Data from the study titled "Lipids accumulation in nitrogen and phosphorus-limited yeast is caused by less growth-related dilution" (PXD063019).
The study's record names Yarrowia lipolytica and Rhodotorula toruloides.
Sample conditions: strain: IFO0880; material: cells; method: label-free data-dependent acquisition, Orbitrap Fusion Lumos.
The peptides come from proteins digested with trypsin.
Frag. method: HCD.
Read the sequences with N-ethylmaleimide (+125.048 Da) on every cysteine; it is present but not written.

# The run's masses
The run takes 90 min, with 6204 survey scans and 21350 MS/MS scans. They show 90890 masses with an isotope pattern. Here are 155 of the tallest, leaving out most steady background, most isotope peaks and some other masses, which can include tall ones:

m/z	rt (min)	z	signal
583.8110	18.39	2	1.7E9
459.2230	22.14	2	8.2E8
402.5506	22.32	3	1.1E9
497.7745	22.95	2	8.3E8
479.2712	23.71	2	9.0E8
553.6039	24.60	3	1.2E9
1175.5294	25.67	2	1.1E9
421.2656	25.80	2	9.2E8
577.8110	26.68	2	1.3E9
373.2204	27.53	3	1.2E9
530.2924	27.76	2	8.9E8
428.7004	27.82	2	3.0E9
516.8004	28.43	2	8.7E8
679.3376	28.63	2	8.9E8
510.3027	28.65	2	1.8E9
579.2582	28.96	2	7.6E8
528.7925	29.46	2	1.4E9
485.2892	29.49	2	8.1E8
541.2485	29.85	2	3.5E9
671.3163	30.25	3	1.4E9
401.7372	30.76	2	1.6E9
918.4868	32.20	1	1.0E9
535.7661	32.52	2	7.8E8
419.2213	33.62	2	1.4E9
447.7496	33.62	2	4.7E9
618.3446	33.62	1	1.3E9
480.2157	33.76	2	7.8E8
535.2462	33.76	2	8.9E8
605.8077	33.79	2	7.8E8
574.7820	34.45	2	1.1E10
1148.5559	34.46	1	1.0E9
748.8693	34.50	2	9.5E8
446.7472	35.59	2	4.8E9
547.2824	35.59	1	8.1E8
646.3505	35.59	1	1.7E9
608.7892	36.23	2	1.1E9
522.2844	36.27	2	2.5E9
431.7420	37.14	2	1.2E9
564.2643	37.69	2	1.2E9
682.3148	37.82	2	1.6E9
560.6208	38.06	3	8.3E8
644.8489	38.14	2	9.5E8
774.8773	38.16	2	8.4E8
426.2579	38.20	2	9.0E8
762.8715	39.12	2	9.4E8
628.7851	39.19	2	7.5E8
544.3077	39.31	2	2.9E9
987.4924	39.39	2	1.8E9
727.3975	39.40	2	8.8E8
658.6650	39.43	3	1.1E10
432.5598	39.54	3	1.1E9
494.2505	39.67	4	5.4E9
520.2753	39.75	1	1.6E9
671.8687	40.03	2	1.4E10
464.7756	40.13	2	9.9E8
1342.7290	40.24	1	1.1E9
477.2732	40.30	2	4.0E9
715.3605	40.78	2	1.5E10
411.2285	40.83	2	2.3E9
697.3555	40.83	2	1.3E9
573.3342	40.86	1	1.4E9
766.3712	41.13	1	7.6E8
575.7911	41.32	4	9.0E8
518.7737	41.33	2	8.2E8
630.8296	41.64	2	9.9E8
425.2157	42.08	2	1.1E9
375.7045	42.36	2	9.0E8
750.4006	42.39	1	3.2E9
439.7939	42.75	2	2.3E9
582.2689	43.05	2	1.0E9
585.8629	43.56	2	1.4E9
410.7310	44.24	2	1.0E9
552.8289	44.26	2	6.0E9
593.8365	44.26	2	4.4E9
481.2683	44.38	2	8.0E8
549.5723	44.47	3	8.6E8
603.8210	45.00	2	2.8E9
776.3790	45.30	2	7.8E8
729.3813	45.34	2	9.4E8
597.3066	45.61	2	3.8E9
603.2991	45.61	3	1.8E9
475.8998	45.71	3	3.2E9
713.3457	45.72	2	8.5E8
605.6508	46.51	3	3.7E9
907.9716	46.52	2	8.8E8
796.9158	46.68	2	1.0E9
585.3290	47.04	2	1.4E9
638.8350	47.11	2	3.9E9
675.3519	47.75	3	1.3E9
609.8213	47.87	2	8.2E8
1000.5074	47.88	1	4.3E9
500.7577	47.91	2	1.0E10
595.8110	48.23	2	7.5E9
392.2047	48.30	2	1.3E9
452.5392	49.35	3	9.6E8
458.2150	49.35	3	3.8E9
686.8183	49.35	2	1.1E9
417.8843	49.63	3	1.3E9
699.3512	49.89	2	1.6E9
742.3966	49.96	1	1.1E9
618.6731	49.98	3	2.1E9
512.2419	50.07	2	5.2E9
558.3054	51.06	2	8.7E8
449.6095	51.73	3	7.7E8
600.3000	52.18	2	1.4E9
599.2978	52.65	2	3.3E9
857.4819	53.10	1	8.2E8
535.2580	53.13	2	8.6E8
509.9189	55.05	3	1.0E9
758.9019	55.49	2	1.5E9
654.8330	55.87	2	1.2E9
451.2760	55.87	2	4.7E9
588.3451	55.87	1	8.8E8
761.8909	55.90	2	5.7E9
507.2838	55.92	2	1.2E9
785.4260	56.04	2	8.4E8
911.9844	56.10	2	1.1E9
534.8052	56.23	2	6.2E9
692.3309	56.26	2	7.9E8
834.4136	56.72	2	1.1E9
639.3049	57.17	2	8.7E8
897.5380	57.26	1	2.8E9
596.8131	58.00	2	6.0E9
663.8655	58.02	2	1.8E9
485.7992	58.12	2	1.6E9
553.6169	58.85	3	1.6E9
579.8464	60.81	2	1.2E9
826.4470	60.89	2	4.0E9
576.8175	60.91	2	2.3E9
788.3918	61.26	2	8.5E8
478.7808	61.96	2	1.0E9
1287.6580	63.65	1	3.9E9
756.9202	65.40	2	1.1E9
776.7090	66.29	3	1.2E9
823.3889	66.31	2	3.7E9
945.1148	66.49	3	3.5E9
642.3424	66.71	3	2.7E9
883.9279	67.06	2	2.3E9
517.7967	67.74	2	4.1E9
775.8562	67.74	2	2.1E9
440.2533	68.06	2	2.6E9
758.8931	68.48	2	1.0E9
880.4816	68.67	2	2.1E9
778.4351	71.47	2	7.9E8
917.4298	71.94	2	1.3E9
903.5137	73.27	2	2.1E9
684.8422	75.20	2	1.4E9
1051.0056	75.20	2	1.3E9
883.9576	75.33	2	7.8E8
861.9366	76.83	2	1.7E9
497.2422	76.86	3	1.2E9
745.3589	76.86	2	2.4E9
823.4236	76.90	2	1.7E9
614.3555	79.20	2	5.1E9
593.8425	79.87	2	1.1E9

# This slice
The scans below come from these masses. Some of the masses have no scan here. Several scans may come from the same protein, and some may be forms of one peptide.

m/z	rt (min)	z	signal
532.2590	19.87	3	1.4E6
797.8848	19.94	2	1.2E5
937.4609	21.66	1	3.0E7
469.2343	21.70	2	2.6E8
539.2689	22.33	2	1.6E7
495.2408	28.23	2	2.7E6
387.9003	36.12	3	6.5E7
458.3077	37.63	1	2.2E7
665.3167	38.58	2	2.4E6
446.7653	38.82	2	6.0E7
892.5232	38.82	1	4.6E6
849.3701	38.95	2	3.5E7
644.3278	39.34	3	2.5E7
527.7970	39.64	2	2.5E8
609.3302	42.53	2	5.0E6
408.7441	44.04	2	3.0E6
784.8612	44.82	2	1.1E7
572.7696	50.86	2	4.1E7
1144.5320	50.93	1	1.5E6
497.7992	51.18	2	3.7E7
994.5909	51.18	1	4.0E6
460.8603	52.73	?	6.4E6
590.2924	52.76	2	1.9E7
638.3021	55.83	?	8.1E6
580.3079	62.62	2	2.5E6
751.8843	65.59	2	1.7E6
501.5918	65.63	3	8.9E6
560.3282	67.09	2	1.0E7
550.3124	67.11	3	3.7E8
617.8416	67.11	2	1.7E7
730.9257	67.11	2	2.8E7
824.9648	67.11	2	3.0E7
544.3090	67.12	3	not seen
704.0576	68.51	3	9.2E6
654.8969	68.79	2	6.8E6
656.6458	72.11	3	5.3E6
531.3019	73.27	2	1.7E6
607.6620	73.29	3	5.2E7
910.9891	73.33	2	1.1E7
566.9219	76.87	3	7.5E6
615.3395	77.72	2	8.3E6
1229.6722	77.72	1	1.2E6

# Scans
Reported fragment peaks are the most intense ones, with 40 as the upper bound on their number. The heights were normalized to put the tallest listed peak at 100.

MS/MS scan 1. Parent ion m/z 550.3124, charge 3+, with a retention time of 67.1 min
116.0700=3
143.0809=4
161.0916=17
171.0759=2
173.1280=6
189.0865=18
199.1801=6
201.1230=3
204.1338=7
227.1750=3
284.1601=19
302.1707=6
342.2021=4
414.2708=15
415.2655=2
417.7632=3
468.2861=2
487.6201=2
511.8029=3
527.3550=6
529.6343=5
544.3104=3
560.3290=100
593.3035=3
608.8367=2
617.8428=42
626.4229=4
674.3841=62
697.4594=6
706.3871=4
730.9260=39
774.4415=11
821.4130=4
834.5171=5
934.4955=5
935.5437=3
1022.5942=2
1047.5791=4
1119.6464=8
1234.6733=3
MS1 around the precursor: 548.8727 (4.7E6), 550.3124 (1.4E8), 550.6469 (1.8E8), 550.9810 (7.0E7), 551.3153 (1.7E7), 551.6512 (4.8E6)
Call: TSILDPSTHAVLPLGK (99%)
Source protein: Glycogen debranching enzyme (FGENESH: predicted gene_2.643, A0A0K3C9R9)
Ions assigned: y11(2+) = 560.3290, y13(2+) = 674.3841, y12(2+) = 617.8428, y14(2+) = 730.9260, b3-18 = 284.1601, b2 = 189.0865, a2 = 161.0916, y4 = 414.2708, y15(2+) = 774.4415, y11 = 1119.6464, y2 = 204.1338, y7 = 697.4594, b3 = 302.1707, internal SI-28 = 173.1280, y5 = 527.3550, internal IL-28 = 199.1801, y8 = 834.5171, y6 = 626.4229, internal ILD = 342.2021, precursor-18(3+) = 544.3104, internal SI = 201.1230, internal IL = 227.1750, y10(2+) = 511.8029, y8(2+) = 417.7632, y12 = 1234.6733, internal PSTHAV = 593.3035, y14(3+) = 487.6201, y10 = 1022.5942, b2-18 = 171.0759, y9(2+) = 468.2861, y12-18(2+) = 608.8367

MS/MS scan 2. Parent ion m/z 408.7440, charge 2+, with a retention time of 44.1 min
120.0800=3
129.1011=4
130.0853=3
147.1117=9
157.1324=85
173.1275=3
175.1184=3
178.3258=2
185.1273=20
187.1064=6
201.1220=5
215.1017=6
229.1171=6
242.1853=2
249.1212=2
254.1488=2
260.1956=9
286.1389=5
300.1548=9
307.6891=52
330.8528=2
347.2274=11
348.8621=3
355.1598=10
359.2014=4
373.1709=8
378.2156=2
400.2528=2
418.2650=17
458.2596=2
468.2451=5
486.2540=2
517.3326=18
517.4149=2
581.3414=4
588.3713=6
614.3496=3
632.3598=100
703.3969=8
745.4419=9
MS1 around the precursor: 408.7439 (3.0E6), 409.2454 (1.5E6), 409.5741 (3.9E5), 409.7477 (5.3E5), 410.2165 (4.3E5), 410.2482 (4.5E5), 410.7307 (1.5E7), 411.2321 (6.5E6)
Call: ALDVASLK (99%)
Source protein: Glycogen debranching enzyme (FGENESH: predicted gene_2.643, A0A0K3C9R9)
Ions assigned: y6 = 632.3598, a2 = 157.1324, b2 = 185.1273, y5 = 517.3326, y4 = 418.2650, y3 = 347.2274, y2 = 260.1956, y1 = 147.1117, y7 = 745.4419, b3 = 300.1548, internal DVAS = 373.1709, internal DV = 215.1017, internal LD = 229.1171, internal DV-28 = 187.1064, y4-17(2+) = 201.1220, internal DVA = 286.1389, y1-18 = 129.1011, y6-18 = 614.3496, y1-17 = 130.0853, y2-18 = 242.1853, y4-18 = 400.2528

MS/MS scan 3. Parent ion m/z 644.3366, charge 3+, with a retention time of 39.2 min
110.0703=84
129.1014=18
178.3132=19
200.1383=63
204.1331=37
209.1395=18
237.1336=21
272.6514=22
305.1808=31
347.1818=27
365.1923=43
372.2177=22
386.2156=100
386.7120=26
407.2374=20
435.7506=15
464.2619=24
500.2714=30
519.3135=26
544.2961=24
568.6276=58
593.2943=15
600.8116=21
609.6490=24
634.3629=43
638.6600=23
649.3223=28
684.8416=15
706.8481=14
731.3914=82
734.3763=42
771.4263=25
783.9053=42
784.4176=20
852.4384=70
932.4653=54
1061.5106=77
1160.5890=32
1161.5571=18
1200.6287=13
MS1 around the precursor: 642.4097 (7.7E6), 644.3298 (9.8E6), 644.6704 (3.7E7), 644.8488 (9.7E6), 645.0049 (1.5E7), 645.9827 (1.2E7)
Call: NLHVVAHVESNPDTLTGK (99%)
Source protein: DNA mismatch repair protein MSH2 (RHTO0S_01e06964g, A0A061AF63)
Ions assigned: b7(2+) = 386.2156, Imm-H = 110.0703, y7 = 731.3914, y10 = 1061.5106, y16(2+) = 852.4384, a2 = 200.1383, y16(3+) = 568.6276, y9 = 932.4653, b3 = 365.1923, b6 = 634.3629, y14(2+) = 734.3763, y15(2+) = 783.9053, y2 = 204.1331, y11 = 1160.5890, y3 = 305.1808, b9(2+) = 500.2714, y12(2+) = 649.3223, b3-18 = 347.1818, y5 = 519.3135, b7 = 771.4263, b4 = 464.2619, precursor-17(3+) = 638.6600, internal HV = 237.1336, b11(2+) = 600.8116, internal HVVA = 407.2374, y1-18 = 129.1014, internal HV-28 = 209.1395, y13(2+) = 684.8416, b8(2+) = 435.7506, b13(2+) = 706.8481

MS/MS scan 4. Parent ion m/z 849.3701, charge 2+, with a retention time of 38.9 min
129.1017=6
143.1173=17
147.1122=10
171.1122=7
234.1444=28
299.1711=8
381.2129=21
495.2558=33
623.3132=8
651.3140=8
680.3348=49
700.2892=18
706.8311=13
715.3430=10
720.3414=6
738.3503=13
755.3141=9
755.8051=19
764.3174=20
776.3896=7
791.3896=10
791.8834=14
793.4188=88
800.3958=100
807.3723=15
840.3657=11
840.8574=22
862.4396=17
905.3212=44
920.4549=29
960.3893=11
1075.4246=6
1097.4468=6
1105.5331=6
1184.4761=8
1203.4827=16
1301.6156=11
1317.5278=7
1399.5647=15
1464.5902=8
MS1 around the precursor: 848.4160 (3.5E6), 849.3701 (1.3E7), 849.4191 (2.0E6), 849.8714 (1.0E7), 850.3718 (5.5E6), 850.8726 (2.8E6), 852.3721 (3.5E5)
Call: none found

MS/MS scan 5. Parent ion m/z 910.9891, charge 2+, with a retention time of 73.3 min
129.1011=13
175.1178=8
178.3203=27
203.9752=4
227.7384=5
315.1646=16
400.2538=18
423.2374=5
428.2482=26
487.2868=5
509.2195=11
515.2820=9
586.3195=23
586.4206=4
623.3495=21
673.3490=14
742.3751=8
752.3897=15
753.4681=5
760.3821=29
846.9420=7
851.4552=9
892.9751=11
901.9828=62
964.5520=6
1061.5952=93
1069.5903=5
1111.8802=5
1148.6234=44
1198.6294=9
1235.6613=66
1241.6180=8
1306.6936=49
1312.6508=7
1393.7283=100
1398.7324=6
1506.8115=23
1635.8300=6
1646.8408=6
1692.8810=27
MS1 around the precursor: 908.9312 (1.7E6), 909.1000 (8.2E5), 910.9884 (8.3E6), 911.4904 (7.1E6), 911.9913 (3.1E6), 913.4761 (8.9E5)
Call: KGEISASSPLVESLFTR (99%)
Source protein: Glycogen debranching enzyme (FGENESH: predicted gene_2.643, A0A0K3C9R9)
Ions assigned: y13 = 1393.7283, y9 = 1061.5952, y11 = 1235.6613, precursor-18(2+) = 901.9828, y12 = 1306.6936, y10 = 1148.6234, b8 = 760.3821, y16 = 1692.8810, b4 = 428.2482, y14 = 1506.8115, b6 = 586.3195, y5 = 623.3495, a4 = 400.2538, b3 = 315.1646, y6 = 752.3897, b7 = 673.3490, b12 = 1198.6294, y7 = 851.4552, b5 = 515.2820, b8-18 = 742.3751, y1 = 175.1178, y16(2+) = 846.9420, y8 = 964.5520, b14 = 1398.7324, y15 = 1635.8300, b16 = 1646.8408, b11 = 1069.5903, y3 = 423.2374, a5 = 487.2868

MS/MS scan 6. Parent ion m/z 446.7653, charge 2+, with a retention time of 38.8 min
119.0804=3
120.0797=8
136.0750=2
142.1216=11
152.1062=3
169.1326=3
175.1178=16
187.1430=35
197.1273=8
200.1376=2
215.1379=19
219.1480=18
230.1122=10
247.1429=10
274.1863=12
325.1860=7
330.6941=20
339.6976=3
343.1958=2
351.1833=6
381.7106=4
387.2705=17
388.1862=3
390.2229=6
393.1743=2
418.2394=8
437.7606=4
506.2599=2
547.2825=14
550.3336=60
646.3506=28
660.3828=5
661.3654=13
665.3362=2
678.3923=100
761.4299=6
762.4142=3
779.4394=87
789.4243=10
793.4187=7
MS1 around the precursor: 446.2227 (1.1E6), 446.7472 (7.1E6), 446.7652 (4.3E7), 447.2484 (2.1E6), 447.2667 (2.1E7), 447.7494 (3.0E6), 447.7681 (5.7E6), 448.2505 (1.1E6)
Call: ITQYLVR (99%)
Source protein: Protein MAK16 (Rt10032_c03g1345, A0A511KAE4)
Ions assigned: y5 = 678.3923, y6 = 779.4394, y4 = 550.3336, a2 = 187.1430, b2 = 215.1379, y3 = 387.2705, y1 = 175.1178, y5-17 = 661.3654, y2 = 274.1863, internal TQ = 230.1122, b2-18 = 197.1273, b3-18 = 325.1860, y6(2+) = 390.2229, y6-18 = 761.4299, precursor-18(2+) = 437.7606, y6-17(2+) = 381.7106, y6-17 = 762.4142, y5(2+) = 339.6976, internal TQY = 393.1743, b4 = 506.2599, b3 = 343.1958, Imm-Y = 136.0750
Probable second peptide in the scan: VFVEGVSR, charge 2, m/z 446.75; its peaks: b2 = 247.1429, y4 = 418.2394, y5 = 547.2825, y6 = 646.3506, y7 = 793.4187

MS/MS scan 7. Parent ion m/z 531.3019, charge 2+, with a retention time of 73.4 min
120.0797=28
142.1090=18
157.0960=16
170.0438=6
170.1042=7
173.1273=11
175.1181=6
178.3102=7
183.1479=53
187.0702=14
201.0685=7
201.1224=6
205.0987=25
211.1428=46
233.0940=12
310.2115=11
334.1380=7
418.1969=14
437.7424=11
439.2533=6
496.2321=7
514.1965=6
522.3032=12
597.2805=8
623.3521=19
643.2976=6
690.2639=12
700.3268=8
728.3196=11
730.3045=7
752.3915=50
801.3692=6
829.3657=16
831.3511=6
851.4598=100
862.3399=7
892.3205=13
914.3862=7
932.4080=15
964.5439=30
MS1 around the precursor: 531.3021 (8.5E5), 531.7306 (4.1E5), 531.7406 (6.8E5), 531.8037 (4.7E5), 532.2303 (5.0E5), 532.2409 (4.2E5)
Against scan 5, this peptide measures about 759.37 Da lighter. Recurring here: scan 5's y1, y5, y6, y7 and y8. Shifted by that mass: scan 5's b11 to 310.2115 (b3 here), b12 to 439.2533 (b4 here).
Call: PLVESLFTR (99%)
Source protein: Glycogen debranching enzyme (FGENESH: predicted gene_2.643, A0A0K3C9R9)
Ions assigned: y7 = 851.4598, a2 = 183.1479, y6 = 752.3915, b2 = 211.1428, y8 = 964.5439, Imm-F = 120.0797, y5 = 623.3521, b3 = 310.2115, internal SL-28 = 173.1273, internal SL = 201.1224, b4 = 439.2533, y1 = 175.1181

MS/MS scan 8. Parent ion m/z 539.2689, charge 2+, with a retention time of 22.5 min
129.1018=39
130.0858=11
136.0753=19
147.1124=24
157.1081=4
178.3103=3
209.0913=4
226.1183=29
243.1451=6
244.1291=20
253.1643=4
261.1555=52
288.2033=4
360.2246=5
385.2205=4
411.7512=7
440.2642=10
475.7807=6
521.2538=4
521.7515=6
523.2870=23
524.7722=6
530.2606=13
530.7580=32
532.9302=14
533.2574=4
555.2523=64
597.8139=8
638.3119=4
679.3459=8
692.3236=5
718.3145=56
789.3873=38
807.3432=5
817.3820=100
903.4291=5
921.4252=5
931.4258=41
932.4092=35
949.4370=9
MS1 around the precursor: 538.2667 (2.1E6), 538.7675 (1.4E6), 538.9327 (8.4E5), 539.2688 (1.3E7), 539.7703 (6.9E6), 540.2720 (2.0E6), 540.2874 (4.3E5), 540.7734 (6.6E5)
Call: RGPEDYVNK (99%)
Source protein: RHTO0S16e01640g1_1 (RHTO0S_16e01640g, A0A061BM54)
Ions assigned: b7 = 817.3820, b5 = 555.2523, b6 = 718.3145, y2 = 261.1555, b8 = 931.4258, y1-18 = 129.1018, a7 = 789.3873, precursor-17(2+) = 530.7580, y1 = 147.1124, y4 = 523.2870, y2-17 = 244.1291, Imm-Y = 136.0753, precursor-18(2+) = 530.2606, y1-17 = 130.0858, y2-18 = 243.1451, a8 = 903.4291, y3 = 360.2246, y8 = 921.4252, y5 = 638.3119

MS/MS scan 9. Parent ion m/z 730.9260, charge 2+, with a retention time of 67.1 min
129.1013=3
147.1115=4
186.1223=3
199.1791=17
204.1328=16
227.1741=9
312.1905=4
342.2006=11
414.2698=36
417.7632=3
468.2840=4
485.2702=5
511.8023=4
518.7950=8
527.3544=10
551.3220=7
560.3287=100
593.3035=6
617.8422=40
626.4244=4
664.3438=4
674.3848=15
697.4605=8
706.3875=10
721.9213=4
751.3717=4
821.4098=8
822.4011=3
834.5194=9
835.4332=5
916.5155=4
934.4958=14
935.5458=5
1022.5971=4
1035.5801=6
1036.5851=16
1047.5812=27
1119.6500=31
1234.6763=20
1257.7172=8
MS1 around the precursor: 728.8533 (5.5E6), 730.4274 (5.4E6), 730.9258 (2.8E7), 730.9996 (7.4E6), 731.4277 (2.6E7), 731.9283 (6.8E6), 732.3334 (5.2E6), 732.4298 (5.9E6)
Relative to scan 1, this peptide measures about 188.08 Da lighter. The two peak together, so the shorter may have broken off the longer in the ion source. Shared peaks include that scan's y9(2+), y10, y10(2+), y11, y11(2+), y12, y12(2+) and y13(2+).
Call: ILDPSTHAVLPLGK (99%)
Source protein: Glycogen debranching enzyme (FGENESH: predicted gene_2.643, A0A0K3C9R9)
Ions assigned: y11(2+) = 560.3287, y12(2+) = 617.8422, y4 = 414.2698, y11 = 1119.6500, b10 = 1047.5812, y12 = 1234.6763, a2 = 199.1791, y2 = 204.1328, y13(2+) = 674.3848, b9 = 934.4958, b3 = 342.2006, y5 = 527.3544, y8 = 834.5194, b2 = 227.1741, b12 = 1257.7172, y7 = 697.4605, y11-18(2+) = 551.3220, internal PSTHAV = 593.3035, b8 = 835.4332, y6 = 626.4244, y1 = 147.1115, precursor-18(2+) = 721.9213, y9(2+) = 468.2840, y10(2+) = 511.8023, y10 = 1022.5971, y8(2+) = 417.7632, y1-18 = 129.1013, y2-18 = 186.1223

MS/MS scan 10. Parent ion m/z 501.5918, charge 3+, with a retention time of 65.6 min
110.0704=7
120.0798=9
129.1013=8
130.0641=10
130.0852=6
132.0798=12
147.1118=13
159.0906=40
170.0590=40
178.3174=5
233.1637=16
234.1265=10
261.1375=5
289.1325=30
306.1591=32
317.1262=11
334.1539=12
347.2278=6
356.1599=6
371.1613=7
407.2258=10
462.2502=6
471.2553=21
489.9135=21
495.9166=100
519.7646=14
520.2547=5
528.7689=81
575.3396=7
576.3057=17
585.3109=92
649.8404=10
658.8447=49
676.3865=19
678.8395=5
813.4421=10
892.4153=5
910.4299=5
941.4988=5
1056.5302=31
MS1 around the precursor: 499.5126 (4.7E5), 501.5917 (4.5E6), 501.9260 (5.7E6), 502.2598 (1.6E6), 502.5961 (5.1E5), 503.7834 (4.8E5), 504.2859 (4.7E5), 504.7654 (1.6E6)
Call: WFLDGAHTVESLK (99%)
Source protein: Folylpolyglutamate synthase (AAT19DRAFT_14803, A0A2T0A8V6)
Ions assigned: precursor-17(3+) = 495.9166, y11(2+) = 585.3109, y10(2+) = 528.7689, y12(2+) = 658.8447, Imm-W = 159.0906, a2 = 306.1591, y10 = 1056.5302, y9(2+) = 471.2553, y6 = 676.3865, y11-18(2+) = 576.3057, y10-18(2+) = 519.7646, y1 = 147.1118, b2 = 334.1539, y12-18(2+) = 649.8404, y7 = 813.4421, y7(2+) = 407.2258, Imm-F = 120.0798, y1-18 = 129.1013, y5 = 575.3396, Imm-H = 110.0704, y3 = 347.2278, y1-17 = 130.0852, y9-18(2+) = 462.2502, y9 = 941.4988, y10-17(2+) = 520.2547

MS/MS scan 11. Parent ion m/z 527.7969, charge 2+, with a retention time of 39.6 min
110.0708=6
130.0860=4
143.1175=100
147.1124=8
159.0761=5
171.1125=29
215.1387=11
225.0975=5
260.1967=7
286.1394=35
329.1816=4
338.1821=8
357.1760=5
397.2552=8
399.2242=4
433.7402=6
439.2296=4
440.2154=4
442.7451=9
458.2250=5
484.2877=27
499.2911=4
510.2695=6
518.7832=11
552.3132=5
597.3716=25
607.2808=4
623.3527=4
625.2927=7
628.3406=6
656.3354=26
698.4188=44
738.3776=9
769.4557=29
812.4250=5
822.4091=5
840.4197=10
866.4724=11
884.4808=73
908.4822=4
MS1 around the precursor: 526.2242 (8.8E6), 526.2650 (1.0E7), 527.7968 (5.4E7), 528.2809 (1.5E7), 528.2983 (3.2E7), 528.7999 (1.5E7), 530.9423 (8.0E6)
Call: GLDATISHIK (99%)
Source protein: Glycogen debranching enzyme (FGENESH: predicted gene_2.643, A0A0K3C9R9)
Ions assigned: a2 = 143.1175, y8 = 884.4808, y6 = 698.4188, b3 = 286.1394, b2 = 171.1125, y7 = 769.4557, y4 = 484.2877, y5 = 597.3716, internal TI = 215.1387, y8-18 = 866.4724, y8(2+) = 442.7451, y3 = 397.2552, internal ISH = 338.1821, y1 = 147.1124, y2 = 260.1967, Imm-H = 110.0708, y8-18(2+) = 433.7402, internal SH = 225.0975, b4 = 357.1760, b5 = 458.2250, y9(2+) = 499.2911, a4 = 329.1816, y1-17 = 130.0860, b5-18 = 440.2154, internal TISH = 439.2296, b9 = 908.4822

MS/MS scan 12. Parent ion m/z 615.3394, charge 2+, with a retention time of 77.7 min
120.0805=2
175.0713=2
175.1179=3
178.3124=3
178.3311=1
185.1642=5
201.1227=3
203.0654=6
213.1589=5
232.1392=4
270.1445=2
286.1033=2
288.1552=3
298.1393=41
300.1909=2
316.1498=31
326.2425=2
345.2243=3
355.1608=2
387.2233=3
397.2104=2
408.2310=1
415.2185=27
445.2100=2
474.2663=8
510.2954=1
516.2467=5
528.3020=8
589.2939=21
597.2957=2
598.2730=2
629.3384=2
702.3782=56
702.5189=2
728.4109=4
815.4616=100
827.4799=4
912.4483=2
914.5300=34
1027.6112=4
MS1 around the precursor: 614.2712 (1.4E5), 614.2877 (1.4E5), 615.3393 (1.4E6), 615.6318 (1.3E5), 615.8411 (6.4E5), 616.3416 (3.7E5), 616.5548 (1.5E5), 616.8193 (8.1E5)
Call: DSLVIIDELGR (99%)
Source protein: DNA mismatch repair protein MSH2 (RHTO0S_01e06964g, A0A061AF63)
Ions assigned: y7 = 815.4616, y6 = 702.3782, b3-18 = 298.1393, y8 = 914.5300, b3 = 316.1498, b4 = 415.2185, y5 = 589.2939, y4 = 474.2663, b5 = 528.3020, b2 = 203.0654, internal LV-28 = 185.1642, internal LV = 213.1589, y9 = 1027.6112, y2 = 232.1392, a4 = 387.2233, internal SL = 201.1227, y1 = 175.1179, a3 = 288.1552, y3 = 345.2243, a2 = 175.0713, b4-18 = 397.2104, internal LVI = 326.2425, internal SLV = 300.1909, b5-18 = 510.2954, y7(2+) = 408.2310

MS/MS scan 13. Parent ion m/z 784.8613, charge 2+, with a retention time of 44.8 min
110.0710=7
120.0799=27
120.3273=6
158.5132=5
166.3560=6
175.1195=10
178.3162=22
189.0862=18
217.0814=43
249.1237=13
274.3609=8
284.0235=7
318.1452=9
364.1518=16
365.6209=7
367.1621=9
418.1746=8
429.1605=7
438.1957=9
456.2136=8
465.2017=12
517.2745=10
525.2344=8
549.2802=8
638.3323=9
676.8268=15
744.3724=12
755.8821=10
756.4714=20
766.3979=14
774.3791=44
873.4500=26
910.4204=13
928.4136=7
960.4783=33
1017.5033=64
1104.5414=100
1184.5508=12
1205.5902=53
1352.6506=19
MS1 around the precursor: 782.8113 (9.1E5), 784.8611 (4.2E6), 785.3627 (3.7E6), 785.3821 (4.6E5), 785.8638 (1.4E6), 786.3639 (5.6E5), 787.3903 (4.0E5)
Call: SEFTSGSVEQDLNR (99%)
Source protein: DNA mismatch repair protein MSH2 (RHTO0S_01e06964g, A0A061AF63)
Ions assigned: y10 = 1104.5414, y9 = 1017.5033, y11 = 1205.5902, y6 = 774.3791, b2 = 217.0814, y8 = 960.4783, Imm-F = 120.0799, y7 = 873.4500, y12 = 1352.6506, a2 = 189.0862, b3 = 364.1518, y12(2+) = 676.8268, internal FT = 249.1237, b4 = 465.2017, y1 = 175.1195, y4 = 517.2745

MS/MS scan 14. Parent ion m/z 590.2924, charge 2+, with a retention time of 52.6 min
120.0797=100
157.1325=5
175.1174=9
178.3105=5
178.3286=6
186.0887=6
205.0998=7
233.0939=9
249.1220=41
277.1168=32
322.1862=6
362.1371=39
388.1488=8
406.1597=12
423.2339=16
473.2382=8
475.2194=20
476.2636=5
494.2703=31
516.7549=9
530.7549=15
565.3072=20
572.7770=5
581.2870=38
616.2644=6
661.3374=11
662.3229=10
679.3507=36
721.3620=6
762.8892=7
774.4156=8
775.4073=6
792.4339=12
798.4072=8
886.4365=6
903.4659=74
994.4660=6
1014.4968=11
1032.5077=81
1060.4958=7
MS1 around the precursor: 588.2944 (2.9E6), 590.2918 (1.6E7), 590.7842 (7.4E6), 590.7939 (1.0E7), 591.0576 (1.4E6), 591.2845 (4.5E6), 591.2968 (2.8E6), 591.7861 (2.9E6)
Call: no confident match

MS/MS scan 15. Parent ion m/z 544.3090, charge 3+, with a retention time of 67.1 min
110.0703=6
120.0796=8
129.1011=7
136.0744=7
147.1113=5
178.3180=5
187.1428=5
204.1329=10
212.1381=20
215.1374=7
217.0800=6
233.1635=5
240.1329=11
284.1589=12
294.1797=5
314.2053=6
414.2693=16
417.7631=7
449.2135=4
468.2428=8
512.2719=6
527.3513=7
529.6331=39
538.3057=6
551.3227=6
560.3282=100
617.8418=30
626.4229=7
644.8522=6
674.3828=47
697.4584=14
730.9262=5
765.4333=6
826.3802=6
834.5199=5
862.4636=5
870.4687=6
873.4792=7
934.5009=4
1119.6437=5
Against scan 1, this peptide measures about 18.01 Da lighter. The peaks in common include that scan's y7, y8, y8(2+), y11, y11(2+), y12(2+), y13(2+) and y14(2+). Moved by the same mass, divided by the ion's charge: scan 1's b3 to 284.1589, y15(2+) to 765.4333.
Call: TS(-h2o)ILDPSTHAVLPLGK (65%); T(-h2o)SILDPSTHAVLPLGK (20%)
The site of the modification is ambiguous.
Source protein: Glycogen debranching enzyme (FGENESH: predicted gene_2.643, A0A0K3C9R9)
Ions assigned for the leading candidate: y11(2+) = 560.3282, y13(2+) = 674.3828, y12(2+) = 617.8418, y4 = 414.2693, y7 = 697.4584, b3 = 284.1589, y2 = 204.1329, y6 = 626.4229, y5 = 527.3513, y8(2+) = 417.7631, y1-18 = 129.1011, precursor-18(3+) = 538.3057, y11-18(2+) = 551.3227, b5 = 512.2719, y15(2+) = 765.4333, Imm-H = 110.0703, y14(2+) = 730.9262, y8 = 834.5199, y1 = 147.1113, y11 = 1119.6437

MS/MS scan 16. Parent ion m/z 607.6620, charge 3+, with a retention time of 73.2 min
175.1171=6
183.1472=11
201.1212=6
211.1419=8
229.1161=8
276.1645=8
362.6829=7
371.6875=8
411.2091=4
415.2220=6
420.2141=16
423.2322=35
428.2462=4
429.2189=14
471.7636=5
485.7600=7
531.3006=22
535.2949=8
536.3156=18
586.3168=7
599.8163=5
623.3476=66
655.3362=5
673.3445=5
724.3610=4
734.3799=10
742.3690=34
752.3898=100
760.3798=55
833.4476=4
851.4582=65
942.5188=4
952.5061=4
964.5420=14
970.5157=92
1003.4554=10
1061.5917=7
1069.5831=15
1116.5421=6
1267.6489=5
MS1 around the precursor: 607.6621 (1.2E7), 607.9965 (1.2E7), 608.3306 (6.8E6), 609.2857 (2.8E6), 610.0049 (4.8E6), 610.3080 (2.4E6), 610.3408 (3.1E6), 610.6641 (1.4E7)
The same neutral mass as scan 5, at another charge and at about the same time. The peaks in common include scan 5's b11, y1, y3, y5, y6, y7, y8 and y9.
Call: KGEISASSPLVESLFTR (99%)
Source protein: Glycogen debranching enzyme (FGENESH: predicted gene_2.643, A0A0K3C9R9)
Ions assigned: y6 = 752.3898, b10 = 970.5157, y5 = 623.3476, y7 = 851.4582, b8 = 760.3798, y3 = 423.2322, b8-18 = 742.3690, y9(2+) = 531.3006, y4 = 536.3156, b9-18(2+) = 420.2141, b11 = 1069.5831, b9(2+) = 429.2189, y8 = 964.5420, internal PL-28 = 183.1472, y6-18 = 734.3799, internal PL = 211.1419, b8-18(2+) = 371.6875, y2 = 276.1645, internal VE = 229.1161, b11(2+) = 535.2949, y9 = 1061.5917, b10(2+) = 485.7600, b6 = 586.3168, y1 = 175.1171, internal IS = 201.1212, b7 = 673.3445, b7-18 = 655.3362, b12(2+) = 599.8163, b13-18 = 1267.6489, b4 = 428.2462, y7-18 = 833.4476, b10-18 = 952.5061, a10 = 942.5188

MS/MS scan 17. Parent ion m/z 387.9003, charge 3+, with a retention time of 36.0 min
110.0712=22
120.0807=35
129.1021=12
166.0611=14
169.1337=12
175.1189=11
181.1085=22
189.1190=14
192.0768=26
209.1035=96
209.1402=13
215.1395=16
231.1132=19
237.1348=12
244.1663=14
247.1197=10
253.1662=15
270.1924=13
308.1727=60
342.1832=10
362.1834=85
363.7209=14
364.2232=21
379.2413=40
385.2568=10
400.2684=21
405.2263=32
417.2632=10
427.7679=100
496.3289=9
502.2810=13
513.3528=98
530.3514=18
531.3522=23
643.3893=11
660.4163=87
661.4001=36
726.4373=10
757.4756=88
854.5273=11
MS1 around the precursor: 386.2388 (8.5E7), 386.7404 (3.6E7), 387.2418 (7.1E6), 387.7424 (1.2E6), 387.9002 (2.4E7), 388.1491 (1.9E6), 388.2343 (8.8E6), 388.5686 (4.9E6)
Call: AHVPPFLRPK (99%)
Source protein: Glycogen debranching enzyme (FGENESH: predicted gene_2.643, A0A0K3C9R9)
Ions assigned: y7(2+) = 427.7679, y4 = 513.3528, b2 = 209.1035, y6 = 757.4756, y5 = 660.4163, b3 = 308.1727, y6(2+) = 379.2413, Imm-F = 120.0807, b4 = 405.2263, Imm-H = 110.0712, a2 = 181.1085, y3 = 400.2684, y9(3+) = 364.2232, y2 = 244.1663, internal HV-28 = 209.1402, internal LR = 270.1924, b5 = 502.2810, y1-18 = 129.1021, internal HV = 237.1348, y7 = 854.5273, y5-17 = 643.3893, internal PPF = 342.1832, internal FLR = 417.2632, y4-17 = 496.3289

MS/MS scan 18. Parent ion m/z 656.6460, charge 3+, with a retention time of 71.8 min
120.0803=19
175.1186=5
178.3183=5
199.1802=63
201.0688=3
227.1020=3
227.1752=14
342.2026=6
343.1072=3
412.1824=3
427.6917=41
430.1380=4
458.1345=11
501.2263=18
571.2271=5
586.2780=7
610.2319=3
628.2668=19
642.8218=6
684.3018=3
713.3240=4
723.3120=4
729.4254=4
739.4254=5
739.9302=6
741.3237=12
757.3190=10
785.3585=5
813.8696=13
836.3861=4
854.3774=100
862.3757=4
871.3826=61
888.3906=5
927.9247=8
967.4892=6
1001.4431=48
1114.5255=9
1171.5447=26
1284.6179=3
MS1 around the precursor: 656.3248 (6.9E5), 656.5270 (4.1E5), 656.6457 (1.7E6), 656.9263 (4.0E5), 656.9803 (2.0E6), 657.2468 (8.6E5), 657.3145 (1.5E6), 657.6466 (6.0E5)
Call: LIDGGCIGIFPEGGSHDR (99%)
Source protein: Putative glycerol-3-phosphate O-acyltransferase (FGENESH: predicted gene_7.308, A0A0K3CHG4)
Ions assigned: y8 = 854.3774, a2 = 199.1802, y16(2+) = 871.3826, y9 = 1001.4431, y8(2+) = 427.6917, y11 = 1171.5447, Imm-F = 120.0803, y9(2+) = 501.2263, b2 = 227.1752, y15(2+) = 813.8696, internal DGGC = 458.1345, y7 = 757.3190, y10 = 1114.5255, y17(2+) = 927.9247, y11(2+) = 586.2780, y12(2+) = 642.8218, b3 = 342.2026, b9 = 967.4892, y1 = 175.1186, y14(2+) = 785.3585, y16-18(2+) = 862.3757, internal GGC = 343.1072, internal PE = 227.1020, b6 = 684.3018

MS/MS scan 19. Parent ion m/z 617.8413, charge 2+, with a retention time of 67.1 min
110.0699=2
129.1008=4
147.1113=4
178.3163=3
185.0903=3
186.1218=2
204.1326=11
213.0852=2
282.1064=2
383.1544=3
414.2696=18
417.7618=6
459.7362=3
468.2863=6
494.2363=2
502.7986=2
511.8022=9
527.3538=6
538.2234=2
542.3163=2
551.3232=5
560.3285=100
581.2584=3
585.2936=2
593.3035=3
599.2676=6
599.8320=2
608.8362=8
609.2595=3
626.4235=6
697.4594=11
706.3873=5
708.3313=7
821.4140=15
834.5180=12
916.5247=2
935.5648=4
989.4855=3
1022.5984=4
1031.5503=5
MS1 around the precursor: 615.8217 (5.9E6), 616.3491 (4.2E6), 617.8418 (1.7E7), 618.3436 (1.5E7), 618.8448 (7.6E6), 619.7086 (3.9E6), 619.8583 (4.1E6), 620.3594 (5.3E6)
Relative to scan 9, the neutral mass is about 226.17 Da lighter. The two peak together, so the shorter may have broken off the longer in the ion source. Shared peaks include scan 9's y6, y7, y8, y8(2+), y9(2+), y10, y10(2+) and y11(2+). Shifted by that mass: scan 9's b8 to 609.2595 (b6 here), b9 to 708.3313 (b7 here), b10 to 821.4140 (b8 here), b12 to 1031.5503 (b10 here).
Call: DPSTHAVLPLGK (99%)
Source protein: Glycogen debranching enzyme (FGENESH: predicted gene_2.643, A0A0K3C9R9)
Ions assigned: y11(2+) = 560.3285, y4 = 414.2696, b8 = 821.4140, y8 = 834.5180, y2 = 204.1326, y7 = 697.4594, y10(2+) = 511.8022, precursor-18(2+) = 608.8362, b7 = 708.3313, y8(2+) = 417.7618, y9(2+) = 468.2863, y5 = 527.3538, y6 = 626.4235, y11-18(2+) = 551.3232, b10 = 1031.5503, y9 = 935.5648, y1-18 = 129.1008, y1 = 147.1113, y10 = 1022.5984, internal PSTHAV = 593.3035, b4-18 = 383.1544, b6 = 609.2595, a2 = 185.0903, b9(2+) = 459.7362, y10-18(2+) = 502.7986, b2 = 213.0852, internal PSTHA = 494.2363, y2-18 = 186.1218, b3-18 = 282.1064, Imm-H = 110.0699, b5 = 538.2234

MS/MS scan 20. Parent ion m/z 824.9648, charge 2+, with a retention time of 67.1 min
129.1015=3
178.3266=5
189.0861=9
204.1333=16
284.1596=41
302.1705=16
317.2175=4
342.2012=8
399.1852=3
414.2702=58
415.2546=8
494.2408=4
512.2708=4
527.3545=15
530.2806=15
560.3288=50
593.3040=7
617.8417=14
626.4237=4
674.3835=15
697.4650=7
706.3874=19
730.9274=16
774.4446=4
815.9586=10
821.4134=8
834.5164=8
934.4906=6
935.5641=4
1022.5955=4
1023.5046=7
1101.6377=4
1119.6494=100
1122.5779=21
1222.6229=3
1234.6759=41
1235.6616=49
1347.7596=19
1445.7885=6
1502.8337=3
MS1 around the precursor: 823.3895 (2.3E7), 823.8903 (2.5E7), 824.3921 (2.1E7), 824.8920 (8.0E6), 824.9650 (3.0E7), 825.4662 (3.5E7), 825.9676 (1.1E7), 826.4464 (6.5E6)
Same neutral mass as scan 1, in a different charge state and at about the same time. Shared peaks include scan 1's y10, y11, y11(2+), y12, y12(2+), y13(2+), y14(2+) and y15(2+).
Call: TSILDPSTHAVLPLGK (99%)
Source protein: Glycogen debranching enzyme (FGENESH: predicted gene_2.643, A0A0K3C9R9)
Ions assigned: y11 = 1119.6494, y4 = 414.2702, y11(2+) = 560.3288, b12 = 1235.6616, b3-18 = 284.1596, y12 = 1234.6759, b11 = 1122.5779, y13 = 1347.7596, b3 = 302.1705, y14(2+) = 730.9274, y2 = 204.1333, y13(2+) = 674.3835, b5 = 530.2806, y5 = 527.3545, y12(2+) = 617.8417, precursor-18(2+) = 815.9586, b2 = 189.0861, internal ILD = 342.2012, b4 = 415.2546, y8 = 834.5164, internal PSTHAV = 593.3040, b10 = 1023.5046, y7 = 697.4650, b14 = 1445.7885, b5-18 = 512.2708, y15(2+) = 774.4446, y11-18 = 1101.6377, y6 = 626.4237, y3 = 317.2175, y10 = 1022.5955, y9 = 935.5641, y1-18 = 129.1015

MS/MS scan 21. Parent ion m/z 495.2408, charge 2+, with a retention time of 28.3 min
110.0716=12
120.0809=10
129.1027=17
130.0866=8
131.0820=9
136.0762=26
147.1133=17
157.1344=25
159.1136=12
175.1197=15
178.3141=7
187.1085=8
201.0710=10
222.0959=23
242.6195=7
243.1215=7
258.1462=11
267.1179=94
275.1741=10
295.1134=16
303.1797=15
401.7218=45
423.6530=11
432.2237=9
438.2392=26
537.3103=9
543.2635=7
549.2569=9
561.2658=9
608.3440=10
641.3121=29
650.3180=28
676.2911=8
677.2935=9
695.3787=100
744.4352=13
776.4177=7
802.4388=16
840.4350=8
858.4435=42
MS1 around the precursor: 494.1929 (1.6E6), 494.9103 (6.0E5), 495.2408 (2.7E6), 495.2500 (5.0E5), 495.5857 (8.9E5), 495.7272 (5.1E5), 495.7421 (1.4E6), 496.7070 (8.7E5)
Call: MYSAVYQK (99%)
Source protein: Putative glycerol-3-phosphate O-acyltransferase (FGENESH: predicted gene_7.308, A0A0K3CHG4)
Ions assigned: y6 = 695.3787, a2 = 267.1179, y7 = 858.4435, Imm-Y = 136.0762, y3 = 438.2392, y1 = 147.1133, y1-18 = 129.1027, b2 = 295.1134, y2-17 = 258.1462, y2 = 275.1741, y5 = 608.3440, y4 = 537.3103, y1-17 = 130.0866, y7-18 = 840.4350

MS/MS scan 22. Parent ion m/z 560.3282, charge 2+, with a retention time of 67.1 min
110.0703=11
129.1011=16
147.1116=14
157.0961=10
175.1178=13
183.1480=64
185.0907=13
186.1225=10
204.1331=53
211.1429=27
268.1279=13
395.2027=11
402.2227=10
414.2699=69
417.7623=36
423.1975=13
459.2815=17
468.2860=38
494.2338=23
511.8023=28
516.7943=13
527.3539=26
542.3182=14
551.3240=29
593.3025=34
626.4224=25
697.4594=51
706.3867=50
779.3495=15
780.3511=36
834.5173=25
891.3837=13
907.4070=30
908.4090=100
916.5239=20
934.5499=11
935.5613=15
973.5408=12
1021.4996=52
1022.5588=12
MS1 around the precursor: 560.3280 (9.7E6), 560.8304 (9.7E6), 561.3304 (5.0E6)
Against scan 19, the neutral mass is about 115.03 Da lighter. The two peak together, so the shorter may have broken off the longer in the ion source. Shared peaks include that scan's y5, y6, y7, y8, y8(2+), y9, y9(2+) and y10(2+). Shifted by that mass, divided by the ion's charge: scan 19's b5 to 423.1975 (b4 here), b6 to 494.2338 (b5 here), b7 to 593.3025 (b6 here), b8 to 706.3867 (b7 here), b9(2+) to 402.2227 (b8(2+) here).
Call: PSTHAVLPLGK (99%)
Source protein: Glycogen debranching enzyme (FGENESH: predicted gene_2.643, A0A0K3C9R9)
Ions assigned: y4 = 414.2699, internal LP-28 = 183.1480, y2 = 204.1331, y7 = 697.4594, b7 = 706.3867, y9(2+) = 468.2860, y8(2+) = 417.7623, b6 = 593.3025, precursor-18(2+) = 551.3240, y10(2+) = 511.8023, internal LP = 211.1429, y5 = 527.3539, y8 = 834.5173, y6 = 626.4224, b5 = 494.2338, b9 = 916.5239, y9-18(2+) = 459.2815, y1-18 = 129.1011, y9 = 935.5613, y1 = 147.1116, b3-18 = 268.1279, b4 = 423.1975, b2 = 185.0907, b10 = 973.5408, a4 = 395.2027, Imm-H = 110.0703, b8(2+) = 402.2227, y2-18 = 186.1225, a2 = 157.0961

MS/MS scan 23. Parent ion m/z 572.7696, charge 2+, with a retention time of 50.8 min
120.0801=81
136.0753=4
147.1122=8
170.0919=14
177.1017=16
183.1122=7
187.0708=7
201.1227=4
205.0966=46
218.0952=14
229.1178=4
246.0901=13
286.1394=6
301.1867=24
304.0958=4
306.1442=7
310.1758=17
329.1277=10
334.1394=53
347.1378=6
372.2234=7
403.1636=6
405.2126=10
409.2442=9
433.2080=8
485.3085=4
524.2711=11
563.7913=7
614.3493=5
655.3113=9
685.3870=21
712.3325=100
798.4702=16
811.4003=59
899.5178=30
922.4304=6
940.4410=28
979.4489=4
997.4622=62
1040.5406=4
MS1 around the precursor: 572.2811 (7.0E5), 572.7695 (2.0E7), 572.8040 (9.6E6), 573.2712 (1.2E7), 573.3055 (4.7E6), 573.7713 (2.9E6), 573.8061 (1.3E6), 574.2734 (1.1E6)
Call: FGEVGMDVYK (99%)
Source protein: Putative glycerol-3-phosphate O-acyltransferase (FGENESH: predicted gene_7.308, A0A0K3CHG4)
Ions assigned: y6 = 712.3325, Imm-F = 120.0801, y9 = 997.4622, y7 = 811.4003, b3 = 334.1394, b2 = 205.0966, y8 = 940.4410, y2 = 310.1758, a2 = 177.1017, y4 = 524.2711, a4 = 405.2126, y3 = 409.2442, y5 = 655.3113, b4 = 433.2080, y1 = 147.1122, a3 = 306.1442, internal GE = 187.0708, internal VGMD = 403.1636, internal GEV = 286.1394, y8-18 = 922.4304, y9-18 = 979.4489, internal EV = 229.1178, internal EV-28 = 201.1227, Imm-Y = 136.0753, internal GMD = 304.0958
Probable second peptide in the scan: NMTIAEIAPGK, charge 2, m/z 572.80; its peaks: b2 = 246.0901, y3 = 301.1867, b3 = 347.1378, y4 = 372.2234, y5 = 485.3085, y6 = 614.3493, y7 = 685.3870, y8 = 798.4702, y9 = 899.5178

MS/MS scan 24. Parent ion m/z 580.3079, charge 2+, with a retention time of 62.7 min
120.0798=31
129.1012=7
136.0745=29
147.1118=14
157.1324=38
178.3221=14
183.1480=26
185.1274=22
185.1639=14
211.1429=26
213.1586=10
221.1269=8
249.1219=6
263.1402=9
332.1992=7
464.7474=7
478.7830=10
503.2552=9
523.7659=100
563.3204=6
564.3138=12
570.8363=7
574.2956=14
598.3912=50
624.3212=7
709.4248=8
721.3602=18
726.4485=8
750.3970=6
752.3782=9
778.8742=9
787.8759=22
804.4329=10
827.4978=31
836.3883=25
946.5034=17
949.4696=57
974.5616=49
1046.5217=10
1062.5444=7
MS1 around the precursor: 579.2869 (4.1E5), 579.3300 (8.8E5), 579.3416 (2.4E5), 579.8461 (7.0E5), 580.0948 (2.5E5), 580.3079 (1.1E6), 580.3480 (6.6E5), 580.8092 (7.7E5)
Call: PLLDFASPGSR (99%)
Source protein: Glycogen debranching enzyme (FGENESH: predicted gene_2.643, A0A0K3C9R9)
Ions assigned: y9 = 949.4696, Imm-F = 120.0798, a2 = 183.1480, b2 = 211.1429, y8 = 836.3883, y7 = 721.3602, y6 = 574.2956, y5 = 503.2552, y10 = 1062.5444

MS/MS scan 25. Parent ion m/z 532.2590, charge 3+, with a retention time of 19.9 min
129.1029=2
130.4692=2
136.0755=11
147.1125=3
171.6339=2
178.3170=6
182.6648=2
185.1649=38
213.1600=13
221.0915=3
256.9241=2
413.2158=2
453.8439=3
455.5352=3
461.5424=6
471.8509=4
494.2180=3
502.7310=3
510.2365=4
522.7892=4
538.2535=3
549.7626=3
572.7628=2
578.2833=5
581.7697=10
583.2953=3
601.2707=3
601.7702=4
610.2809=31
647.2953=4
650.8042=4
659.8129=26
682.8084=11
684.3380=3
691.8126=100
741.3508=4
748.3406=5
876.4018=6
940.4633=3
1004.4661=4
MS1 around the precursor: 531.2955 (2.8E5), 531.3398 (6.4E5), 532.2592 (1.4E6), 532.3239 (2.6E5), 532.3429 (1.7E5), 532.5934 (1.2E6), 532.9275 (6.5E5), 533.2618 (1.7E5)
Call: LVYGSAQQTHTSM(ox)R (99%)
Source protein: Signal recognition particle receptor subunit beta (FGENESH: predicted gene_7.404, A0A0K3CGR3)
Ions assigned: y12(2+) = 691.8126, a2 = 185.1649, y11(2+) = 610.2809, y12-64(2+) = 659.8129, b2 = 213.1600, Imm-Y = 136.0755, y12-18(2+) = 682.8084, y10(2+) = 581.7697, y12(3+) = 461.5424, y7 = 876.4018, y6 = 748.3406, y11-64(2+) = 578.2833, y5 = 647.2953, y4 = 510.2365, y11-17(2+) = 601.7702, y13(2+) = 741.3508, y8 = 1004.4661, y11-18(2+) = 601.2707, y5-64 = 583.2953, y9(2+) = 538.2535, y8-64 = 940.4633, y8(2+) = 502.7310, y8-17(2+) = 494.2180, internal YG = 221.0915, y10-18(2+) = 572.7628

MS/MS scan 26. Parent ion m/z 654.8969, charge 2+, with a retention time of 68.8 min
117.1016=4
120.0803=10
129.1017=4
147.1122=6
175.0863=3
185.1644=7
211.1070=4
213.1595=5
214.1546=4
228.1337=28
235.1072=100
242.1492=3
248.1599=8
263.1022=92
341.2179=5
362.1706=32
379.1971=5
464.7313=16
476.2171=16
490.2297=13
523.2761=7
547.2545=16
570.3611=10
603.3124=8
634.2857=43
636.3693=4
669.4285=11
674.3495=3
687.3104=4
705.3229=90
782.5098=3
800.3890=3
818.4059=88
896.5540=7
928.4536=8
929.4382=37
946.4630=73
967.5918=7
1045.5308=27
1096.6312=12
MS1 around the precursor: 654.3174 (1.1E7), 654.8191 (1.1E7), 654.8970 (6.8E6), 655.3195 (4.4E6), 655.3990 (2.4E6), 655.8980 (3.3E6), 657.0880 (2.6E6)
Call: VLEANLVGPLGVK (90%)
Source protein: Glycogen debranching enzyme (FGENESH: predicted gene_2.643, A0A0K3C9R9)
Ions assigned: y11 = 1096.6312, y7 = 669.4285, y6 = 570.3611, a2 = 185.1644, y10 = 967.5918, y9 = 896.5540, y1 = 147.1122, b2 = 213.1595, y1-18 = 129.1017, y8 = 782.5098

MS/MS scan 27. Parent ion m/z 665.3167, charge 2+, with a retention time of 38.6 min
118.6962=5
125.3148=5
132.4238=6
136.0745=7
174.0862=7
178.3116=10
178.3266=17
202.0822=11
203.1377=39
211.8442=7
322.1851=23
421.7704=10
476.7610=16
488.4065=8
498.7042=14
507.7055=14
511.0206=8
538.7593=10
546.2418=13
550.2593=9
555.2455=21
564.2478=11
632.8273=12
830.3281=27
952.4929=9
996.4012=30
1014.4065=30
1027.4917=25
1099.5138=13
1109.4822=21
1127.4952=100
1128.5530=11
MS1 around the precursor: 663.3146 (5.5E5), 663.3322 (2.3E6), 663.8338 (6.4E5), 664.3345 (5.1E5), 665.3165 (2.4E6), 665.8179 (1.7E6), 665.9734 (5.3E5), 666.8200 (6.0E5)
Call: NSTTSSHDPSLLA (85%); anything else (15%)
Source protein: Glycogen debranching enzyme (FGENESH: predicted gene_2.643, A0A0K3C9R9)
Ions assigned: b11 = 1127.4952, y2 = 203.1377, b10-18 = 996.4012, b10 = 1014.4065, b8 = 830.3281, y10 = 1027.4917, b11-18(2+) = 555.2455, b11-18 = 1109.4822, b10-18(2+) = 498.7042, b10(2+) = 507.7055, b2 = 202.0822, b11(2+) = 564.2478, y11 = 1128.5530, a2 = 174.0862

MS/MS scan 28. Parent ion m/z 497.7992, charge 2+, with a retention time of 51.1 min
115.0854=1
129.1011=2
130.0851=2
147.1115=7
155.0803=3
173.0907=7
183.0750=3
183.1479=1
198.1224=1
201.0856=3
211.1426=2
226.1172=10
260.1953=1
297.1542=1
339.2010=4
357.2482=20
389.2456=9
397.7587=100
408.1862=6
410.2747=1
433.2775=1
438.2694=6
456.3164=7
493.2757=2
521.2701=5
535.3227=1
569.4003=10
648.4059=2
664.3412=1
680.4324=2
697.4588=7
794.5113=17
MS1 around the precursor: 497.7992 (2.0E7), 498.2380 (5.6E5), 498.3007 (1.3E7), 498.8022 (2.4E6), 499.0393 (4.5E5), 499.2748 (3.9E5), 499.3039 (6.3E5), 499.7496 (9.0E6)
Call: EAPQLVPIK (99%)
Source protein: Protein MAK16 (Rt10032_c03g1345, A0A511KAE4)
Ions assigned: y7(2+) = 397.7587, y3 = 357.2482, y7 = 794.5113, y5 = 569.4003, internal PQ = 226.1172, y7-17(2+) = 389.2456, y4 = 456.3164, a2 = 173.0907, y1 = 147.1115, y6 = 697.4588, internal PQLV = 438.2694, b4-18 = 408.1862, b5-18 = 521.2701, internal PQL = 339.2010, b2-18 = 183.0750, b2 = 201.0856, internal PQLVPI = 648.4059, y1-17 = 130.0851, y6-17 = 680.4324, y1-18 = 129.1011, internal PI = 211.1426, internal PI-28 = 183.1479, internal PQLVP = 535.3227, y8(2+) = 433.2775, internal APQ = 297.1542, internal PQ-28 = 198.1224, y2 = 260.1953

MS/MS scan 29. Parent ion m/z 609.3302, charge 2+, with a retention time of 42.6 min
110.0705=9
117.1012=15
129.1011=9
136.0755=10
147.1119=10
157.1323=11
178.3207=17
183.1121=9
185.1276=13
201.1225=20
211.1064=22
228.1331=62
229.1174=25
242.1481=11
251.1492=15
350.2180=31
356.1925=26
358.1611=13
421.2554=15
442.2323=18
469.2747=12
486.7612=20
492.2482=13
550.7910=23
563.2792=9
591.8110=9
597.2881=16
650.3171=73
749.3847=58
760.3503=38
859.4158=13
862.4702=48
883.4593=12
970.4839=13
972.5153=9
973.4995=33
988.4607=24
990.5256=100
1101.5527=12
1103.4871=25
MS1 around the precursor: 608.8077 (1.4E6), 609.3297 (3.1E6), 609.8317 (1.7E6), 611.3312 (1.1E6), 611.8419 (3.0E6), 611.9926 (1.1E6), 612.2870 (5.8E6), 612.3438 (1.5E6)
Call: no reliable match

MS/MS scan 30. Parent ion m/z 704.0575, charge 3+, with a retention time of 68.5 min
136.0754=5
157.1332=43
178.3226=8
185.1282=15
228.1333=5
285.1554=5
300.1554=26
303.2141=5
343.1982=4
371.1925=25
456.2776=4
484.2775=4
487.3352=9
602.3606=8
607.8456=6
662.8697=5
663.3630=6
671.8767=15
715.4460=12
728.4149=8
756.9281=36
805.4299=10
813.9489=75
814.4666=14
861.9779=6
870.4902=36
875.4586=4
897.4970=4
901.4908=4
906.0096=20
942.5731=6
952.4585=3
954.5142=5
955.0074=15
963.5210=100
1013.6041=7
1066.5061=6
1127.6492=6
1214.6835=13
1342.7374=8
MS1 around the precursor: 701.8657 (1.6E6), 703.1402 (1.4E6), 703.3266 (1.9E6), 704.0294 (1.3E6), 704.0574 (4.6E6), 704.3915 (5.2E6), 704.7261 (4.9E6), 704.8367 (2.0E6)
Call: AIDALNGLQSNAQVIDAIRK (99%)
Source protein: Folylpolyglutamate synthase (AAT19DRAFT_14803, A0A2T0A8V6)
Ions assigned: y18(2+) = 963.5210, y15(2+) = 813.9489, a2 = 157.1332, y14(2+) = 756.9281, y16(2+) = 870.4902, b3 = 300.1554, b4 = 371.1925, y17(2+) = 906.0096, y12(2+) = 671.8767, b2 = 185.1282, y18-17(2+) = 955.0074, y11 = 1214.6835, y6 = 715.4460, y15-17(2+) = 805.4299, y4 = 487.3352, y12 = 1342.7374, y5 = 602.3606, y13(2+) = 728.4149, y9 = 1013.6041, y11(2+) = 607.8456, y10 = 1127.6492, y8 = 942.5731, y16-17(2+) = 861.9779, y12-17(2+) = 663.3630, internal LN = 228.1333, y18-18(2+) = 954.5142, y2 = 303.2141, internal LNG = 285.1554, y12-18(2+) = 662.8697, b5 = 484.2775, y17-17(2+) = 897.4970, a4 = 343.1982, a5 = 456.2776

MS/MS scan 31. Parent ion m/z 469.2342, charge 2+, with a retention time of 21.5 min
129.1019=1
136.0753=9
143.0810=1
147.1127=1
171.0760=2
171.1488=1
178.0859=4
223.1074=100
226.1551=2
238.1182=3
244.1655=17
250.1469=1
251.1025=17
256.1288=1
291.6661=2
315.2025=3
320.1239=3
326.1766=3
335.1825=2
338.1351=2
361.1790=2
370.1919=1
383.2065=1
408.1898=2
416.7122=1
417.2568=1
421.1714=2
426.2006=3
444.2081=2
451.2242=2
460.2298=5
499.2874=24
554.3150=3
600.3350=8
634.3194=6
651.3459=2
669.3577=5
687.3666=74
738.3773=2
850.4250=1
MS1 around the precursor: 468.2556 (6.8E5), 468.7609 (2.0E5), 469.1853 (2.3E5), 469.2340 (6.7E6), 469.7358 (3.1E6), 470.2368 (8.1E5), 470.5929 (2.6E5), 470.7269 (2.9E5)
Call: SYSTPSAPK (99%)
Source protein: RHTO0S19e02564g1_1 (RHTO0S_19e02564g, A0A061BNQ0)
Ions assigned: a2 = 223.1074, y7 = 687.3666, y5 = 499.2874, b2 = 251.1025, y2 = 244.1655, Imm-Y = 136.0753, y6 = 600.3350, y7-18 = 669.3577, precursor-18(2+) = 460.2298, b3-18 = 320.1239, internal PSA-18 = 238.1182, y3 = 315.2025, y2-18 = 226.1551, b3 = 338.1351, b4-18 = 421.1714, y7-18(2+) = 335.1825, y6-18(2+) = 291.6661, y8-18(2+) = 416.7122, y1-18 = 129.1019, y5(2+) = 250.1469, internal PSA = 256.1288, y1 = 147.1127, y8 = 850.4250

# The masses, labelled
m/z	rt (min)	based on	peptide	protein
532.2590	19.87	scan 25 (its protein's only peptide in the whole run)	LVYGSAQQTHTSM(ox)R	Signal recognition particle receptor subunit beta (A0A0K3CGR3) (rests on one peptide)
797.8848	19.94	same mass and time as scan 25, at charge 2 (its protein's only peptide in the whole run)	LVYGSAQQTHTSM(ox)R	Signal recognition particle receptor subunit beta (A0A0K3CGR3) (rests on one peptide)
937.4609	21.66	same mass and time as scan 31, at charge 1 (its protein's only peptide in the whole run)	SYSTPSAPK	RHTO0S19e02564g1_1 (A0A061BNQ0) (rests on one peptide)
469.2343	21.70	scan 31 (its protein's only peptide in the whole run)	SYSTPSAPK	RHTO0S19e02564g1_1 (A0A061BNQ0) (rests on one peptide)
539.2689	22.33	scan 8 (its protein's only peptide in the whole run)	RGPEDYVNK	RHTO0S16e01640g1_1 (A0A061BM54) (rests on one peptide)
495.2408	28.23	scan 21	MYSAVYQK	Putative glycerol-3-phosphate O-acyltransferase (A0A0K3CHG4)
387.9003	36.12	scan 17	AHVPPFLRPK	Glycogen debranching enzyme (A0A0K3C9R9)
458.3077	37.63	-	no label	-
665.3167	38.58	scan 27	NSTTSSHDPSLLA	Glycogen debranching enzyme (A0A0K3C9R9)
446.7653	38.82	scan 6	ITQYLVR	Protein MAK16 (A0A511KAE4)
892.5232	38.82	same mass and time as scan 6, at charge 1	ITQYLVR	Protein MAK16 (A0A511KAE4)
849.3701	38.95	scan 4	no label	-
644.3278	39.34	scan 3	NLHVVAHVESNPDTLTGK	DNA mismatch repair protein MSH2 (A0A061AF63)
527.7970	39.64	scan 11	GLDATISHIK	Glycogen debranching enzyme (A0A0K3C9R9)
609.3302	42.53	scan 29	no label	-
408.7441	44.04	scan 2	ALDVASLK	Glycogen debranching enzyme (A0A0K3C9R9)
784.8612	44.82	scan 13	SEFTSGSVEQDLNR	DNA mismatch repair protein MSH2 (A0A061AF63)
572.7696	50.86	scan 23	FGEVGMDVYK	Putative glycerol-3-phosphate O-acyltransferase (A0A0K3CHG4)
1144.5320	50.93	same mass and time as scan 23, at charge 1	FGEVGMDVYK	Putative glycerol-3-phosphate O-acyltransferase (A0A0K3CHG4)
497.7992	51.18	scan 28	EAPQLVPIK	Protein MAK16 (A0A511KAE4)
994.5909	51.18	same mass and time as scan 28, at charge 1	EAPQLVPIK	Protein MAK16 (A0A511KAE4)
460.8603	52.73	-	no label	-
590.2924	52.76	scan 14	no label	-
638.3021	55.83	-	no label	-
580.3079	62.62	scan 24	PLLDFASPGSR	Glycogen debranching enzyme (A0A0K3C9R9)
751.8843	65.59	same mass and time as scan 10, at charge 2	WFLDGAHTVESLK	Folylpolyglutamate synthase (A0A2T0A8V6)
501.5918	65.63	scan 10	WFLDGAHTVESLK	Folylpolyglutamate synthase (A0A2T0A8V6)
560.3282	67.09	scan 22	PSTHAVLPLGK	Glycogen debranching enzyme (A0A0K3C9R9)
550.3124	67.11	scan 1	TSILDPSTHAVLPLGK	Glycogen debranching enzyme (A0A0K3C9R9)
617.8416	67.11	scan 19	DPSTHAVLPLGK	Glycogen debranching enzyme (A0A0K3C9R9)
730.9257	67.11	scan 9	ILDPSTHAVLPLGK	Glycogen debranching enzyme (A0A0K3C9R9)
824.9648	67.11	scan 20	TSILDPSTHAVLPLGK	Glycogen debranching enzyme (A0A0K3C9R9)
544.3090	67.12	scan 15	TS(-h2o)ILDPSTHAVLPLGK (site uncertain)	Glycogen debranching enzyme (A0A0K3C9R9)
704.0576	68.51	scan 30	AIDALNGLQSNAQVIDAIRK	Folylpolyglutamate synthase (A0A2T0A8V6)
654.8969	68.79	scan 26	VLEANLVGPLGVK	Glycogen debranching enzyme (A0A0K3C9R9)
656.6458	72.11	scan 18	LIDGGCIGIFPEGGSHDR	Putative glycerol-3-phosphate O-acyltransferase (A0A0K3CHG4)
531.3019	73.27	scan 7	PLVESLFTR	Glycogen debranching enzyme (A0A0K3C9R9)
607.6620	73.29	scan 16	KGEISASSPLVESLFTR	Glycogen debranching enzyme (A0A0K3C9R9)
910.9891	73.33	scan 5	KGEISASSPLVESLFTR	Glycogen debranching enzyme (A0A0K3C9R9)
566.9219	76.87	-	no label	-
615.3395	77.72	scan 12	DSLVIIDELGR	DNA mismatch repair protein MSH2 (A0A061AF63)
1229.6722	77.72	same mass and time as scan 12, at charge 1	DSLVIIDELGR	DNA mismatch repair protein MSH2 (A0A061AF63)

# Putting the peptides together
- Scans 1, 2, 5, 7, 9, 11, 15, 16, 17, 19, 20, 22, 24, 26 and 27: 12 peptides of Glycogen debranching enzyme (FGENESH: predicted gene_2.643, A0A0K3C9R9). These scans cover residues 168-183, 375-382, 511-527, 531-543, 555-565, 889-898, 1060-1069 and 1456-1468 of its 1598 residues.
- Scans 3, 12 and 13: 3 peptides of DNA mismatch repair protein MSH2 (RHTO0S_01e06964g, A0A061AF63). These scans cover residues 238-251, 777-787 and 834-851 of its 986 residues.
- Scans 6 and 28: 2 peptides of Protein MAK16 (Rt10032_c03g1345, A0A511KAE4). These scans cover residues 115-121 and 129-137 of its 341 residues.
- Scans 10 and 30: 2 peptides of Folylpolyglutamate synthase (AAT19DRAFT_14803, A0A2T0A8V6). These scans cover residues 27-46 and 371-383 of its 548 residues.
- Scans 18, 21 and 23: 3 peptides of Putative glycerol-3-phosphate O-acyltransferase (FGENESH: predicted gene_7.308, A0A0K3CHG4). These scans cover residues 367-392 and 681-690 of its 906 residues.